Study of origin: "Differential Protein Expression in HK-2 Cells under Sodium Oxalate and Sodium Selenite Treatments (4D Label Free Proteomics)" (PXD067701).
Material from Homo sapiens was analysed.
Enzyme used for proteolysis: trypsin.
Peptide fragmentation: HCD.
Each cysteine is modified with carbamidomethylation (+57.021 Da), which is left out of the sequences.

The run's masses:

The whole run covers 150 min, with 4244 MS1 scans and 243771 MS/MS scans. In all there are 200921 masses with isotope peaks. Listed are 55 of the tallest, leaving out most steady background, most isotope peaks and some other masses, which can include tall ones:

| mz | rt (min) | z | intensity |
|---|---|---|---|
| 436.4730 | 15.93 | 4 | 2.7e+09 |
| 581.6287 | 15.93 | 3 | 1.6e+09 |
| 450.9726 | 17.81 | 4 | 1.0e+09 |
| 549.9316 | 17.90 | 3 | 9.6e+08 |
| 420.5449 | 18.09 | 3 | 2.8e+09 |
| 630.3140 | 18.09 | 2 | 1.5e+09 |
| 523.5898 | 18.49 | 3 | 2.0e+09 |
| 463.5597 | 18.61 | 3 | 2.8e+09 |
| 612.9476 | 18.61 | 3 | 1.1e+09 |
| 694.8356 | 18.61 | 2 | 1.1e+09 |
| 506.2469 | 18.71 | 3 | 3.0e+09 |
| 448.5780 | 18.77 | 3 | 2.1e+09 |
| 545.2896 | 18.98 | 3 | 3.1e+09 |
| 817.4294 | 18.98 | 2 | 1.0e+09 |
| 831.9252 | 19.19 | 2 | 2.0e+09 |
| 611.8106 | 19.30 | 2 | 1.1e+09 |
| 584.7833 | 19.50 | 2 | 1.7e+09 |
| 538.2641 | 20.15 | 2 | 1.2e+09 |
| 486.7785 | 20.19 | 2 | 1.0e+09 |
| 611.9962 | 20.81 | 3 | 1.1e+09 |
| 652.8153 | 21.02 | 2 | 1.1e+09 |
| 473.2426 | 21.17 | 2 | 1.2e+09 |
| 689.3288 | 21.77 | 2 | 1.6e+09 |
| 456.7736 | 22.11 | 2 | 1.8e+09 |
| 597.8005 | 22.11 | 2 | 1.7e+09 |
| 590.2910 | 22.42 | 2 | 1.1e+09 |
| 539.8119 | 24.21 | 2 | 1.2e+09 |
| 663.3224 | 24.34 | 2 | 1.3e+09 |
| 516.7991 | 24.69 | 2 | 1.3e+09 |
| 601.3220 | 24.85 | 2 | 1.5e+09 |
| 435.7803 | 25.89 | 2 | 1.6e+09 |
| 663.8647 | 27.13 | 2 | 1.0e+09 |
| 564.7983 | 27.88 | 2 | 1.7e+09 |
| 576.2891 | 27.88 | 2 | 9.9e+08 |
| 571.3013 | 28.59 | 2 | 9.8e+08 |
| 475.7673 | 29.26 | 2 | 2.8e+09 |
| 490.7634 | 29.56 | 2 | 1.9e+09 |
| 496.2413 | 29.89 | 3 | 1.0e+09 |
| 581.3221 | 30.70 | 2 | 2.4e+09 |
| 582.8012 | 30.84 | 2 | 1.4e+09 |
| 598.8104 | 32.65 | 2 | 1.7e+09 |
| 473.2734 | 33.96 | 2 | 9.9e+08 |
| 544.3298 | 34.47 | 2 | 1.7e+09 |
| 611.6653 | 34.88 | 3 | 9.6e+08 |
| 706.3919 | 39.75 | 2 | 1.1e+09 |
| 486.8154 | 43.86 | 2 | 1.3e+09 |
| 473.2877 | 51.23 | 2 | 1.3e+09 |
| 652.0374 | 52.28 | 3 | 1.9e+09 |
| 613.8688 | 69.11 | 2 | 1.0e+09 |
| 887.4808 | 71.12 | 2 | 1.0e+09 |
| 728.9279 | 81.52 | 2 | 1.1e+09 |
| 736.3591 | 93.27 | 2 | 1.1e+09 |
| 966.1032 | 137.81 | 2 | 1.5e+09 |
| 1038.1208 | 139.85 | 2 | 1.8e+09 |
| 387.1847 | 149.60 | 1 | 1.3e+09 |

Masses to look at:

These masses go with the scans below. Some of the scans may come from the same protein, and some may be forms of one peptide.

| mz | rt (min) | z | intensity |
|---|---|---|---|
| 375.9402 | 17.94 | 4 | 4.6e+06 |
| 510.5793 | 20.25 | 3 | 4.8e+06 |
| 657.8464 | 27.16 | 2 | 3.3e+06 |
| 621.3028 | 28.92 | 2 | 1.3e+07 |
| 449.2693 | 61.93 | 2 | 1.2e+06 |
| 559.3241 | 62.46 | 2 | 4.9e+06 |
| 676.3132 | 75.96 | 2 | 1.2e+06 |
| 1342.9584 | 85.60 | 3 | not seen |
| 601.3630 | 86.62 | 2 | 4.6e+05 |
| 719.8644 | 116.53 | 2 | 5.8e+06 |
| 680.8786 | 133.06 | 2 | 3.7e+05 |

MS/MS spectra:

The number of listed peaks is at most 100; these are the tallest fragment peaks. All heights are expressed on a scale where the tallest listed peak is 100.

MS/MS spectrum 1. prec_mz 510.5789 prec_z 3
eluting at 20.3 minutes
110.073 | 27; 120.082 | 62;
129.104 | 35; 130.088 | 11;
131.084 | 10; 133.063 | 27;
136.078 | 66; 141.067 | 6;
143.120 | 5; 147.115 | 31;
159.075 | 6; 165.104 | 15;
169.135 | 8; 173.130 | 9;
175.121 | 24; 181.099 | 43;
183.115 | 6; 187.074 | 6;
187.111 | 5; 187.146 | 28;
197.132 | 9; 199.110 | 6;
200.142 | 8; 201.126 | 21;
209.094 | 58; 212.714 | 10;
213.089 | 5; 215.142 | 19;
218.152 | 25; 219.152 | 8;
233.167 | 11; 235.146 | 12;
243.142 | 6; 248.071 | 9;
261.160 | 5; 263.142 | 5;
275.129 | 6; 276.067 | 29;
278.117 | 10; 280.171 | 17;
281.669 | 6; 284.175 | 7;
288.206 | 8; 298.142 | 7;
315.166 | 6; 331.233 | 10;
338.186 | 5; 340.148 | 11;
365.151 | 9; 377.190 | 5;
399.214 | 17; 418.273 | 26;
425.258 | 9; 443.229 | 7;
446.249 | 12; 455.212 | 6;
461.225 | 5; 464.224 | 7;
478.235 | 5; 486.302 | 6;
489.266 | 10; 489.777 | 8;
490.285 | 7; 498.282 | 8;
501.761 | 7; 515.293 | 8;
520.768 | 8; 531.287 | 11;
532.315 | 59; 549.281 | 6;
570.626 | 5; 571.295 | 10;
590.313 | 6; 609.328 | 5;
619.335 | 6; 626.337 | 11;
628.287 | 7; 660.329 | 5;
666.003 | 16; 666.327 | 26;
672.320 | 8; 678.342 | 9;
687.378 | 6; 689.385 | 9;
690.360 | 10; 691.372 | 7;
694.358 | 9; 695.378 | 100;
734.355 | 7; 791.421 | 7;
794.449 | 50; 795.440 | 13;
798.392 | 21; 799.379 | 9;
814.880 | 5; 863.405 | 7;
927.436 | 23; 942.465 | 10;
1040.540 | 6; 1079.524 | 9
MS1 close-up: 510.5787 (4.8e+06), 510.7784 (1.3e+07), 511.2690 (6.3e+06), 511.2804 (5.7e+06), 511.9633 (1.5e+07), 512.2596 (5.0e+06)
Fragment annotation: {"175.121": "y(1)+", "399.214": "y(3)+", "498.282": "y(4)+", "626.337": "y(5)+", "798.392": "y(7)+", "927.436": "y(8)+", "464.224": "y(8)++", "520.768": "y(9)++", "276.067": "b(2)+", "455.212": "y(8)-H2O++", "248.071": "a(2)+", "110.073": "immonium H"}
Hits:
1. DCITLEGDQVSHR	highly likely, 90%
Protein: Structural maintenance of chromosomes protein 3 (SMC3, Q9UQE7)

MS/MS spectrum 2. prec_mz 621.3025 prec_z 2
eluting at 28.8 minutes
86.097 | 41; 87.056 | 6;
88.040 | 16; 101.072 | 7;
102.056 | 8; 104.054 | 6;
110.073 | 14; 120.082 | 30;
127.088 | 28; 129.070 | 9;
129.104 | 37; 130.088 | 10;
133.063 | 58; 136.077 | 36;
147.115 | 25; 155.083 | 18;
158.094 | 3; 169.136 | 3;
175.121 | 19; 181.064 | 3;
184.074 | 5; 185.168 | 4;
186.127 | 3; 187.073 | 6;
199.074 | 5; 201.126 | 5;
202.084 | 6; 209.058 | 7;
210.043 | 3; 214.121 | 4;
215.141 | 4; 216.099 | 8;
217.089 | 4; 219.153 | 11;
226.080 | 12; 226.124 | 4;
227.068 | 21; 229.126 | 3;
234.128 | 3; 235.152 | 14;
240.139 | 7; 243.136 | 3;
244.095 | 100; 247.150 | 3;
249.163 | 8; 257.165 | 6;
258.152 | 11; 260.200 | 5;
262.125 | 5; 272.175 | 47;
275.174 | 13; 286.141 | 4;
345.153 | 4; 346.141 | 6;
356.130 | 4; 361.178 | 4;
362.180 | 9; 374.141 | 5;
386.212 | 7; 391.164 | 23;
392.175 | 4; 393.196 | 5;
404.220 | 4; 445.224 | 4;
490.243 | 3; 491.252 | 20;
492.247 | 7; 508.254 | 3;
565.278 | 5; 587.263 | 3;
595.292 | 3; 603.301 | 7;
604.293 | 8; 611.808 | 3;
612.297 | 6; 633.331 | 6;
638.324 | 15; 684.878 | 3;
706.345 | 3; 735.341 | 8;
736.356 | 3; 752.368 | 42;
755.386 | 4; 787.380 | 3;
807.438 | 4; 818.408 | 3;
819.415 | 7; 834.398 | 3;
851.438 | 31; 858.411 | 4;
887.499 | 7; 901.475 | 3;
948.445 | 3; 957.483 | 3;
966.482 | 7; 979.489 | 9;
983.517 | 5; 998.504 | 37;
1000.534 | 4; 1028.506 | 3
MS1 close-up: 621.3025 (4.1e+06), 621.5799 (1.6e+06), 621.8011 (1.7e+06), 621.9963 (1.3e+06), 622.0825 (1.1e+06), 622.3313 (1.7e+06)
Fragment annotation: {"147.115": "y(1)+", "275.174": "y(2)+", "404.220": "y(3)+", "491.252": "y(4)+", "638.324": "y(5)+", "752.368": "y(6)+", "851.438": "y(7)+", "998.504": "y(8)+", "244.095": "b(2)+", "391.164": "b(3)+", "129.104": "y(1)-H2O+", "130.088": "y(1)-NH3+", "257.165": "y(2)-H2O+", "386.212": "y(3)-H2O+", "735.341": "y(6)-NH3+", "227.068": "b(2)-NH3+", "374.141": "b(3)-NH3+", "88.040": "a(1)+", "216.099": "a(2)+", "612.297": "precursor-H2O++", "87.056": "immonium N", "101.072": "immonium Q", "102.056": "immonium E", "120.082": "immonium F"}
Hits:
1. DQFVNFSEQK	almost certain, 99%
Protein: Structural maintenance of chromosomes protein 3 (SMC3, Q9UQE7)

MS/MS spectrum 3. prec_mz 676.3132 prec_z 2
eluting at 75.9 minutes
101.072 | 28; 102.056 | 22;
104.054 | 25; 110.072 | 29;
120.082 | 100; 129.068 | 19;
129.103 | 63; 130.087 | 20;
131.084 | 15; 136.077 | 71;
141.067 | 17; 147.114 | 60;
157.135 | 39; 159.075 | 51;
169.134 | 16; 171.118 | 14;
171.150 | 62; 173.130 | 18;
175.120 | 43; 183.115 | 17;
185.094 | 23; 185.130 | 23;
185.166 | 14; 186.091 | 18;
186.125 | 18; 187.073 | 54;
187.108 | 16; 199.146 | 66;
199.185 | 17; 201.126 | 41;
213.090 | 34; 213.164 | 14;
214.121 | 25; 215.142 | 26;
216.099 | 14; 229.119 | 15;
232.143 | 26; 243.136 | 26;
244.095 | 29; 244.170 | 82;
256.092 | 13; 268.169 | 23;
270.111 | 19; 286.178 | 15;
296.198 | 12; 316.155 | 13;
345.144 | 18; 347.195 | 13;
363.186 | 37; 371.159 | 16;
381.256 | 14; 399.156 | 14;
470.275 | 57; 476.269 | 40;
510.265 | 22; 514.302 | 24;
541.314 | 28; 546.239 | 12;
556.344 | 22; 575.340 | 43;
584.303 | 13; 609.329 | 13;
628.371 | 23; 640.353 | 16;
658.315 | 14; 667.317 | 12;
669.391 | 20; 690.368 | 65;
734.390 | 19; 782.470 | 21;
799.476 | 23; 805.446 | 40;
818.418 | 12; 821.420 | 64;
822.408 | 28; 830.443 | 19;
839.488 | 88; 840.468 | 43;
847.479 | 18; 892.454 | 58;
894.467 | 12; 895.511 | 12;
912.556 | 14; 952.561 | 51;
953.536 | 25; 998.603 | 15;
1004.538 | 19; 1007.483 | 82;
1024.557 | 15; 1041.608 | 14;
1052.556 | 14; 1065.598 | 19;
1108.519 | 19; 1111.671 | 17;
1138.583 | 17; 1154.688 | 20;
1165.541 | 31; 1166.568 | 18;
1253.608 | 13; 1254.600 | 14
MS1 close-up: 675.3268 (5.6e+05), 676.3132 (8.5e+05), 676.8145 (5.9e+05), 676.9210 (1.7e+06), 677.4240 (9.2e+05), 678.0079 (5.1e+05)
Fragment annotation: {"175.120": "y(1)+", "232.143": "y(2)+", "363.186": "y(3)+", "476.269": "y(4)+", "575.340": "y(5)+", "690.368": "y(6)+", "821.420": "y(7)+", "892.454": "y(8)+", "1007.483": "y(9)+", "1108.519": "y(10)+", "1165.541": "y(11)+", "187.073": "b(2)+", "244.095": "b(3)+", "345.144": "b(4)+", "159.075": "a(2)+", "216.099": "a(3)+", "104.054": "immonium M"}
Hits:
1. DAGTDAMDVLMGR	almost certain, 99%
Protein: Dynamin-1-like protein (DNM1L, O00429)

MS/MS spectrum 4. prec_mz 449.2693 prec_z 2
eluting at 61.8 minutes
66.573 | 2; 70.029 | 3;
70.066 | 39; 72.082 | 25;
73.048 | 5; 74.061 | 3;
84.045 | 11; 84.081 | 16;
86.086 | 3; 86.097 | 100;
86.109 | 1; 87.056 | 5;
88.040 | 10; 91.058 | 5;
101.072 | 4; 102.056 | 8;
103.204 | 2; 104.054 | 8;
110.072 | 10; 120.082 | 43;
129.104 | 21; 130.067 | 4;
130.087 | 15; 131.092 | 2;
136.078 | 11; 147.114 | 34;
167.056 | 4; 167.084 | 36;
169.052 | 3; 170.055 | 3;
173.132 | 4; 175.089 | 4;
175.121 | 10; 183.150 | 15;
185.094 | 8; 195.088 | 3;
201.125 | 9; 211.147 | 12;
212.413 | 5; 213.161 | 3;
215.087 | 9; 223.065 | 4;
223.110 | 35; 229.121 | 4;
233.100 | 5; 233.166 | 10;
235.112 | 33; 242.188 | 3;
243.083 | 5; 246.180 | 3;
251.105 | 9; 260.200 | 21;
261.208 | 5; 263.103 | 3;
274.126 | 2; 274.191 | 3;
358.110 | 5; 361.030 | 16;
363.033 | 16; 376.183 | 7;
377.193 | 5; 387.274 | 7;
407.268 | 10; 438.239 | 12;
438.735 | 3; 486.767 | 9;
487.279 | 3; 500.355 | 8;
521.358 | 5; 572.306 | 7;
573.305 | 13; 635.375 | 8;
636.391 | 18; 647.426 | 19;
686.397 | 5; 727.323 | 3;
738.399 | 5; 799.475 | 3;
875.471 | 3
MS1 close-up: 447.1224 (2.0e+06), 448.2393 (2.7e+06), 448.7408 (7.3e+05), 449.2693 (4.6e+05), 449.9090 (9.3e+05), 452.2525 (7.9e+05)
Fragment annotation: {"175.121": "y(1)+", "274.191": "y(2)+", "387.274": "y(3)+", "500.355": "y(4)+", "647.426": "y(5)+", "251.105": "b(2)+", "223.110": "a(2)+", "72.082": "immonium V", "86.097": "immonium L/I", "120.082": "immonium F", "136.078": "immonium Y"}
Hits:
1. SYFLIVR	more likely than not, 70%
2. something unlisted	less likely, 30%
Protein: Dynamin-1-like protein (DNM1L, O00429), if the peptide is right

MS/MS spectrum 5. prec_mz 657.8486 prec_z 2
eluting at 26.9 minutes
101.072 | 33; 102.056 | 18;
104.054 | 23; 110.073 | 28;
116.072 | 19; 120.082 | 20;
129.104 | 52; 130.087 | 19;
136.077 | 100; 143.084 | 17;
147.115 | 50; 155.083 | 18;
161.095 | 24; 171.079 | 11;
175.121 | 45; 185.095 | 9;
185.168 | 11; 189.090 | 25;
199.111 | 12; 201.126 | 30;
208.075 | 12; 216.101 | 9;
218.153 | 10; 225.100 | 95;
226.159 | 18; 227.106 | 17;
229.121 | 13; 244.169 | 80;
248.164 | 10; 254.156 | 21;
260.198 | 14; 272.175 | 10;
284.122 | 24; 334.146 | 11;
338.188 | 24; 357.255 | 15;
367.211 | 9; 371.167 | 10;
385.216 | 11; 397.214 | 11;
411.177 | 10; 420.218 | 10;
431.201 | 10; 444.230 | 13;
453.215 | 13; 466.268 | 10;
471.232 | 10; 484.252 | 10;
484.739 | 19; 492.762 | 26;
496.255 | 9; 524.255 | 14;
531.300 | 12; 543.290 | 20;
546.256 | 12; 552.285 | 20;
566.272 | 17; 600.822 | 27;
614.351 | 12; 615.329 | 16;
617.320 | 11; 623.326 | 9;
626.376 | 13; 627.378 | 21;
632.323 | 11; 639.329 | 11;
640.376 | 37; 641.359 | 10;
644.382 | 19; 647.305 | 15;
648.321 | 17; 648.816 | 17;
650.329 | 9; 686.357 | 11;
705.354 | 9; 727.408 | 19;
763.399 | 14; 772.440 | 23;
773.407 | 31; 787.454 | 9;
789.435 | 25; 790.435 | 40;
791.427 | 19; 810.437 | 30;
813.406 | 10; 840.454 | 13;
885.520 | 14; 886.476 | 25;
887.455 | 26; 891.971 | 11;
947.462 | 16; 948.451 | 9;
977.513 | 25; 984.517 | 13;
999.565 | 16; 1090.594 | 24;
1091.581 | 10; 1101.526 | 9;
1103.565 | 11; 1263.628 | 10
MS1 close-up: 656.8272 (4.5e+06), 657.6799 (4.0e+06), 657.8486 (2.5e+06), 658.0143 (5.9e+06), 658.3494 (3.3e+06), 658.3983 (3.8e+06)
Fragment annotation: {"147.115": "y(1)+", "218.153": "y(2)+", "650.329": "y(6)+", "977.513": "y(9)+", "1090.594": "y(10)+", "225.100": "b(2)+", "338.188": "b(3)+", "453.215": "b(4)+", "552.285": "b(5)+", "129.104": "y(1)-H2O+", "130.087": "y(1)-NH3+", "201.126": "y(2)-NH3+", "632.323": "y(6)-H2O+", "102.056": "immonium E", "104.054": "immonium M", "110.073": "immonium H"}
Hits:
1. SHIDVITAEMAK	almost certain, 99%
Protein: Structural maintenance of chromosomes protein 3 (SMC3, Q9UQE7)

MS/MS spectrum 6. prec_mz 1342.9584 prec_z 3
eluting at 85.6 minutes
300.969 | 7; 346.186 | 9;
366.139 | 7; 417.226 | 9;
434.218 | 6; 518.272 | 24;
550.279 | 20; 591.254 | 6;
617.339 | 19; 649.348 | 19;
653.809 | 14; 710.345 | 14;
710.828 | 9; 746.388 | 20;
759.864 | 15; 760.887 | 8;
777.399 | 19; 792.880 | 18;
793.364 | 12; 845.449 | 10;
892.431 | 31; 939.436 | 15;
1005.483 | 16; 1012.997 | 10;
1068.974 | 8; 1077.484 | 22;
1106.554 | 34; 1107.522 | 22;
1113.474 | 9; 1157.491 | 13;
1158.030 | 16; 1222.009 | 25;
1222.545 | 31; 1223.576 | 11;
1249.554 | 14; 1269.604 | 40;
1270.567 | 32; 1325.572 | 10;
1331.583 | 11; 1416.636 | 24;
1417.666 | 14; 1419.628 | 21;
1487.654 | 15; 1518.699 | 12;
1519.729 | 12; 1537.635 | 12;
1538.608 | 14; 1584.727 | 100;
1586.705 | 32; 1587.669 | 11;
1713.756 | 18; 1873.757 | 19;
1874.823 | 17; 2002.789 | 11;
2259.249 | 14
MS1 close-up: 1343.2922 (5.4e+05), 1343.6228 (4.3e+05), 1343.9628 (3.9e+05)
Fragment annotation: {"346.186": "y(3)+", "417.226": "y(4)+", "518.272": "y(5)+", "617.339": "y(6)+", "746.388": "y(7)+", "845.449": "y(8)+", "1005.483": "y(9)+", "1269.604": "y(11)+", "1416.636": "y(12)+", "1584.727": "y(14)+", "792.880": "y(14)++", "1713.756": "y(15)+", "550.279": "b(5)+", "649.348": "b(6)+", "777.399": "b(7)+", "892.431": "b(8)+", "1249.554": "b(11)+", "653.809": "b(12)++", "710.345": "b(13)++", "759.864": "b(14)++", "939.436": "b(17)++", "1077.484": "b(19)++", "1157.491": "b(20)++", "1222.009": "b(21)++", "1270.567": "b(22)++", "1068.974": "b(19)-NH3++"}
Hits:
1. GINQHVQN[+0.9840]GYHGIVMNNFECEPAFYTCVEVTAGNR	almost certain, 98%
Protein: Structural maintenance of chromosomes protein 3 (SMC3, Q9UQE7)

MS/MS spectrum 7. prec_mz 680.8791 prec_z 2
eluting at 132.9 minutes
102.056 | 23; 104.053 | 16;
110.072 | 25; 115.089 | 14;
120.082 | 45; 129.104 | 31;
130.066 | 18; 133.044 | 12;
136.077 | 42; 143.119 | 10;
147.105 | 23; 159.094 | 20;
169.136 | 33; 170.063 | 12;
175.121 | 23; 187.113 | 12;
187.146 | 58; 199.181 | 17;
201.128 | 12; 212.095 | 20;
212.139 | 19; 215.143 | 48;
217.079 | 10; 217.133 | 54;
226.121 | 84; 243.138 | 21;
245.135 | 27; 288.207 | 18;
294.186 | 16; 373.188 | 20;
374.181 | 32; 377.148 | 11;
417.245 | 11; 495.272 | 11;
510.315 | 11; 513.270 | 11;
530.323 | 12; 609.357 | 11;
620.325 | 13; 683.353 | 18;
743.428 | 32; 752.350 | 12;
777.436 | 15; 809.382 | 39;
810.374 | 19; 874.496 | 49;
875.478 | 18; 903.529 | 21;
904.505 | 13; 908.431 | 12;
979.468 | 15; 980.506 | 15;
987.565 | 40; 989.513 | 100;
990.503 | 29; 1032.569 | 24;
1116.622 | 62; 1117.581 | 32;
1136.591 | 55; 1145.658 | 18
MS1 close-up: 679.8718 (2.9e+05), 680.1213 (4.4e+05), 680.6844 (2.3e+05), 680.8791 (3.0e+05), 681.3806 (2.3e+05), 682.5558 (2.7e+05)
Fragment annotation: {"175.121": "y(1)+", "288.207": "y(2)+", "417.245": "y(3)+", "530.323": "y(4)+", "743.428": "y(6)+", "874.496": "y(7)+", "987.565": "y(8)+", "1116.622": "y(9)+", "245.135": "b(2)+", "374.181": "b(3)+", "217.133": "a(2)+", "102.056": "immonium E", "104.053": "immonium M"}
Hits:
1. IMELMNVLELR	almost certain, 99%
Protein: Structural maintenance of chromosomes protein 3 (SMC3, Q9UQE7)

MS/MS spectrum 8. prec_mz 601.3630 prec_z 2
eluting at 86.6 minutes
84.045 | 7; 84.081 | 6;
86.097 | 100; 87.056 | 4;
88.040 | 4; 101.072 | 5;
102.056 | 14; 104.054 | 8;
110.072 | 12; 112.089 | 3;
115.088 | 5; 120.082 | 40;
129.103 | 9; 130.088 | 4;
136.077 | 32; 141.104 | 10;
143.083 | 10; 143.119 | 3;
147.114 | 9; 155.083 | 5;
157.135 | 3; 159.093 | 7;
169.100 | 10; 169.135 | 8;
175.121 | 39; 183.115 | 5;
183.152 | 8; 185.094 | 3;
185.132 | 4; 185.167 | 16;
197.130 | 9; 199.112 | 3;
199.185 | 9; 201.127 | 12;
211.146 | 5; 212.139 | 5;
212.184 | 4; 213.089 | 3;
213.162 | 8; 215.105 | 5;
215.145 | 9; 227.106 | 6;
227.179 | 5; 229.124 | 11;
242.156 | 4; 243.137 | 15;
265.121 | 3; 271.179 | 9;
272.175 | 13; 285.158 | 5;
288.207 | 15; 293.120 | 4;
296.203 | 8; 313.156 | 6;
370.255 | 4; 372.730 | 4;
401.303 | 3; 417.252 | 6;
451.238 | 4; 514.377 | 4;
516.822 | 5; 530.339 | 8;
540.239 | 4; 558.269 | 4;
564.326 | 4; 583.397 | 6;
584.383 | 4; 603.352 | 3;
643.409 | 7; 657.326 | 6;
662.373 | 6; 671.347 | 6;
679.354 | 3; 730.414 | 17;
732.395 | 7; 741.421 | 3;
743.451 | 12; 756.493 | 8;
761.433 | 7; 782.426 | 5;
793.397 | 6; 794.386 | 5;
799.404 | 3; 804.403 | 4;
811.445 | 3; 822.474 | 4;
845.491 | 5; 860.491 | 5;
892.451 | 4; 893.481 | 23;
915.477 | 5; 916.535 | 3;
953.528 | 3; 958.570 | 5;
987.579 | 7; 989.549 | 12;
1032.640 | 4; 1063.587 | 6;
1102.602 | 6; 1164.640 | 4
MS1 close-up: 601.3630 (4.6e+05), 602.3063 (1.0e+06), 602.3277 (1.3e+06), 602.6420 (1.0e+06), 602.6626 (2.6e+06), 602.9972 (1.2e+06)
Fragment annotation: {"175.121": "y(1)+", "288.207": "y(2)+", "662.373": "y(5)+", "761.433": "y(6)+", "989.549": "y(8)+", "213.162": "b(2)+", "271.179": "y(2)-NH3+", "185.167": "a(2)+", "84.045": "immonium E-H2O", "86.097": "immonium L/I", "102.056": "immonium E", "112.089": "immonium R-NH3"}
Hits:
1. IVEVVTCLLR	about even, 60%
2. SSRKNVLELR	less likely, 10%
3. something unlisted	less likely, 30%
Protein: Dynamin-1-like protein (DNM1L, O00429), if the peptide is right

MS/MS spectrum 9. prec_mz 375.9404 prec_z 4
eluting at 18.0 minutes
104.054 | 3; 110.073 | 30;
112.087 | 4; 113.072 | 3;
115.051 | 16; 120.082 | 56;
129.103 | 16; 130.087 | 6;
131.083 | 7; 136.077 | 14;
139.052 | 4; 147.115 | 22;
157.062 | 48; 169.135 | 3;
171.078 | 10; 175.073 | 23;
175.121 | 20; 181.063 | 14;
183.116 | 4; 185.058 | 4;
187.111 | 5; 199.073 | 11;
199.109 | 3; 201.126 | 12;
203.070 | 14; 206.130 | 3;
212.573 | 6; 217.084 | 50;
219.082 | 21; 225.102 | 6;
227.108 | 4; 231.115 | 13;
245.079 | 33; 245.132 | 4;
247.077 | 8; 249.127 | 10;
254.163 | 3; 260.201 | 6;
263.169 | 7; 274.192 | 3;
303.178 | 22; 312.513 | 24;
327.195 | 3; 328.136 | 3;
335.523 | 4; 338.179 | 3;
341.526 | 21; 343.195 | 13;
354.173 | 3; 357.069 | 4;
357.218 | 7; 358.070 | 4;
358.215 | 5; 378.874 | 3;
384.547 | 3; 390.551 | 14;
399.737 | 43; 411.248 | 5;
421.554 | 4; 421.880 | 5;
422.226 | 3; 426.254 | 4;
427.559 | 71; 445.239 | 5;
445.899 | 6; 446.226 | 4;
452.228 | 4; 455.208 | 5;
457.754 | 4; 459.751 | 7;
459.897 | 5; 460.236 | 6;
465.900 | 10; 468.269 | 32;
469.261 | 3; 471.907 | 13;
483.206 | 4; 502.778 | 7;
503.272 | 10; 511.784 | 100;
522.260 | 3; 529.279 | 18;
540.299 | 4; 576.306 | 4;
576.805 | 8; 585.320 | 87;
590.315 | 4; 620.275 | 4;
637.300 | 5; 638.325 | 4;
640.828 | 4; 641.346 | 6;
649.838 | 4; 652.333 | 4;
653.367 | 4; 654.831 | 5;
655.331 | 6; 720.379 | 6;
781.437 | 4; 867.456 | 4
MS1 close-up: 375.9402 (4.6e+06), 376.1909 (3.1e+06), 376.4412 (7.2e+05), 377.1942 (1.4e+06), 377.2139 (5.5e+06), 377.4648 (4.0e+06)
Fragment annotation: {"175.121": "y(1)+", "303.178": "y(2)+", "529.279": "y(4)+", "343.195": "y(5)++", "399.737": "y(6)++", "468.269": "y(7)++", "312.513": "y(7)+++", "511.784": "y(8)++", "341.526": "y(8)+++", "585.320": "y(9)++", "390.551": "y(9)+++", "649.838": "y(10)++", "471.907": "y(11)+++", "203.070": "b(2)+", "781.437": "y(6)-NH3+", "459.751": "y(7)-NH3++", "502.778": "y(8)-H2O++", "503.272": "y(8)-NH3++", "576.306": "y(9)-H2O++", "576.805": "y(9)-NH3++", "640.828": "y(10)-H2O++", "185.058": "b(2)-H2O+", "175.073": "a(2)+", "199.109": "internal PE-CO", "217.084": "internal DE-CO", "225.102": "internal SH", "227.108": "internal PE", "245.079": "internal DE", "254.163": "internal RP", "110.073": "immonium H", "112.087": "immonium R-NH3", "120.082": "immonium F"}
Hits:
1. SDEFSHLRPEQR	almost certain, 99%
Protein: Structural maintenance of chromosomes protein 3 (SMC3, Q9UQE7)

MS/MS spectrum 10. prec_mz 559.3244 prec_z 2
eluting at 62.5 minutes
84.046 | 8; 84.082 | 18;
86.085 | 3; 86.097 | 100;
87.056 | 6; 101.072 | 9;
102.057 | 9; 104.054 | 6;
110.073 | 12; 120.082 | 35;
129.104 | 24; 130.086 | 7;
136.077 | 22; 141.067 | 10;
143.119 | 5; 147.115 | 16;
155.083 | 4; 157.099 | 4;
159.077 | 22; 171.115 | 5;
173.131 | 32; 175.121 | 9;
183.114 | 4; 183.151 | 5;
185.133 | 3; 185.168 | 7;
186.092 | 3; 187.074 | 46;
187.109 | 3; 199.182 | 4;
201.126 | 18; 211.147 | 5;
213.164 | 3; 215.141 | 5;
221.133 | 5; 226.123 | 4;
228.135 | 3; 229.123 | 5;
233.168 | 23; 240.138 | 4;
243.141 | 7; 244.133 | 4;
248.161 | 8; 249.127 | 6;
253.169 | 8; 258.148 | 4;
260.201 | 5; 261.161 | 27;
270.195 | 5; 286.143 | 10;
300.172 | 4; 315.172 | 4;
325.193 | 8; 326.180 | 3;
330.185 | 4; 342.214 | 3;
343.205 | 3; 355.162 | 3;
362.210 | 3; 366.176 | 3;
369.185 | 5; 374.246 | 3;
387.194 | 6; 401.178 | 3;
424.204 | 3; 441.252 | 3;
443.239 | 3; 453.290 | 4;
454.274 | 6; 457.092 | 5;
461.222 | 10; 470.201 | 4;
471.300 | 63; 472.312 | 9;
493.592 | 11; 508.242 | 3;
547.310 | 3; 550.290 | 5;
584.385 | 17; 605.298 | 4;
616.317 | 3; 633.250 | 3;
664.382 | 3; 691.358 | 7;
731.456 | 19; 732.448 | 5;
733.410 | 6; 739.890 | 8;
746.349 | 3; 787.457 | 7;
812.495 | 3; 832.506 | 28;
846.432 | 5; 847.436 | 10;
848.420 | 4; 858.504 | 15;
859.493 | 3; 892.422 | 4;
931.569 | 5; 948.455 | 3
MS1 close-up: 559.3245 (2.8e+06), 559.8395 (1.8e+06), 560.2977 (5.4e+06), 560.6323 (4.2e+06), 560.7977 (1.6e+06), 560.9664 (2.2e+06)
Fragment annotation: {"147.115": "y(1)+", "261.161": "y(2)+", "374.246": "y(3)+", "471.300": "y(4)+", "584.385": "y(5)+", "731.456": "y(6)+", "832.506": "y(7)+", "931.569": "y(8)+", "187.074": "b(2)+", "286.143": "b(3)+", "387.194": "b(4)+", "129.104": "y(1)-H2O+", "130.086": "y(1)-NH3+", "244.133": "y(2)-NH3+", "453.290": "y(4)-H2O+", "454.274": "y(4)-NH3+", "369.185": "b(4)-H2O+", "159.077": "a(2)+", "258.148": "a(3)+", "173.131": "internal VT-CO", "183.114": "internal VT-H2O", "183.151": "internal LP-CO", "201.126": "internal VT", "211.147": "internal LP", "221.133": "internal TF-CO", "229.123": "internal EV", "249.127": "internal TF", "325.193": "internal PLN", "362.210": "internal TFL", "84.046": "immonium E-H2O", "84.082": "immonium K-NH3", "86.097": "immonium L/I", "87.056": "immonium N", "102.057": "immonium E", "120.082": "immonium F"}
Hits:
1. GEVTFLPLNK	almost certain, 99%
Protein: Structural maintenance of chromosomes protein 3 (SMC3, Q9UQE7)

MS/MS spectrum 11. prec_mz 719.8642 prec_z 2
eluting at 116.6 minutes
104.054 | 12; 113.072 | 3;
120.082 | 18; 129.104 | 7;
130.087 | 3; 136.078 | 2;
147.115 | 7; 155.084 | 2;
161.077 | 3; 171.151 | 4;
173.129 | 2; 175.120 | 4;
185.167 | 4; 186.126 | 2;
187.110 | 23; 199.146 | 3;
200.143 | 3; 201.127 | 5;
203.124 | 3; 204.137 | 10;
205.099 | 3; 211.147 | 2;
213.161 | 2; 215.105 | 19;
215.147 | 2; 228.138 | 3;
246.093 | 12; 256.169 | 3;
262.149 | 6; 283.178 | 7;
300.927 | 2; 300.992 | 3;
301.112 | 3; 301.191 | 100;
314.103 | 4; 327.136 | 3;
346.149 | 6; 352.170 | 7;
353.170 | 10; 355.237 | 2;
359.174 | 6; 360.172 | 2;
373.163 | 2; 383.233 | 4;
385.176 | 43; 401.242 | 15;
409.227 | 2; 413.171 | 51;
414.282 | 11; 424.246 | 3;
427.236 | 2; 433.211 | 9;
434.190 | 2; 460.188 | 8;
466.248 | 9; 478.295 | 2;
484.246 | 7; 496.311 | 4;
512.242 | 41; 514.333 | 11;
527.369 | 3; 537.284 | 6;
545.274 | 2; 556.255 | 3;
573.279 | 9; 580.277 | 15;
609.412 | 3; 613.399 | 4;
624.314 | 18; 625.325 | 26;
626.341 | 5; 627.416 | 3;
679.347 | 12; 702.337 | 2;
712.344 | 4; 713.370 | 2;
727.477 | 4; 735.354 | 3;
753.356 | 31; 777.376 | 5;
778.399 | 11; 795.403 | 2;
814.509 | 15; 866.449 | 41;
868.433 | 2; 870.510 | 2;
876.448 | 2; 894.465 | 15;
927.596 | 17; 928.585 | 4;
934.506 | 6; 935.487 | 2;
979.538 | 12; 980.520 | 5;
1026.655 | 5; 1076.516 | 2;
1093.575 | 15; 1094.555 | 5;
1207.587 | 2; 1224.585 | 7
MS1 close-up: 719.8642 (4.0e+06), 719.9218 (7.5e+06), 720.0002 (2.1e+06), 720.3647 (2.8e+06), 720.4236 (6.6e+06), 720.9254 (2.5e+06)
Fragment annotation: {"175.120": "y(1)+", "262.149": "y(2)+", "409.227": "y(3)+", "466.248": "y(4)+", "537.284": "y(5)+", "624.314": "y(6)+", "753.356": "y(7)+", "866.449": "y(8)+", "979.538": "y(9)+", "1093.575": "y(10)+", "1224.585": "y(11)+", "215.105": "b(2)+", "346.149": "b(3)+", "460.188": "b(4)+", "573.279": "b(5)+", "735.354": "y(7)-H2O+", "1076.516": "y(10)-NH3+", "1207.587": "y(11)-NH3+", "556.255": "b(5)-NH3+", "187.110": "a(2)+", "104.054": "immonium M", "120.082": "immonium F"}
Hits:
1. DVMNLLESAGFSR	almost certain, 99%
Protein: Structural maintenance of chromosomes protein 3 (SMC3, Q9UQE7)

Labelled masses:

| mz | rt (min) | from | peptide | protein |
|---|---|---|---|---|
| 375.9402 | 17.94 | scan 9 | SDEFSHLRPEQR | SMC3 |
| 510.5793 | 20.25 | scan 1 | DCITLEGDQVSHR | SMC3 |
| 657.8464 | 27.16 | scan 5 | SHIDVITAEMAK | SMC3 |
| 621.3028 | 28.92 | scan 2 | DQFVNFSEQK | SMC3 |
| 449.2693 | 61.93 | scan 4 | SYFLIVR (uncertain) | DNM1L, if the peptide is right |
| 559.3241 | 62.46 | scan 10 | GEVTFLPLNK | SMC3 |
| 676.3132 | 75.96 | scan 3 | DAGTDAMDVLMGR | DNM1L |
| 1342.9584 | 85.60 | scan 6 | GINQHVQN[+0.9840]GYHGIVMNNFECEPAFYTCVEVTAGNR | SMC3 |
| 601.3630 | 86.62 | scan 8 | IVEVVTCLLR (uncertain) | DNM1L, if the peptide is right |
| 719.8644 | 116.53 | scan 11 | DVMNLLESAGFSR | SMC3 |
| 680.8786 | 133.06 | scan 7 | IMELMNVLELR | SMC3 |

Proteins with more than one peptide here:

- Scans 1, 2, 5, 6, 7, 9, 10 and 11: 8 peptides of Structural maintenance of chromosomes protein 3 (SMC3, Q9UQE7). These scans cover residues 50-61, 120-132, 523-557, 583-592, 649-661, 988-997, 1014-1024 and 1196-1207 of its 1217 residues.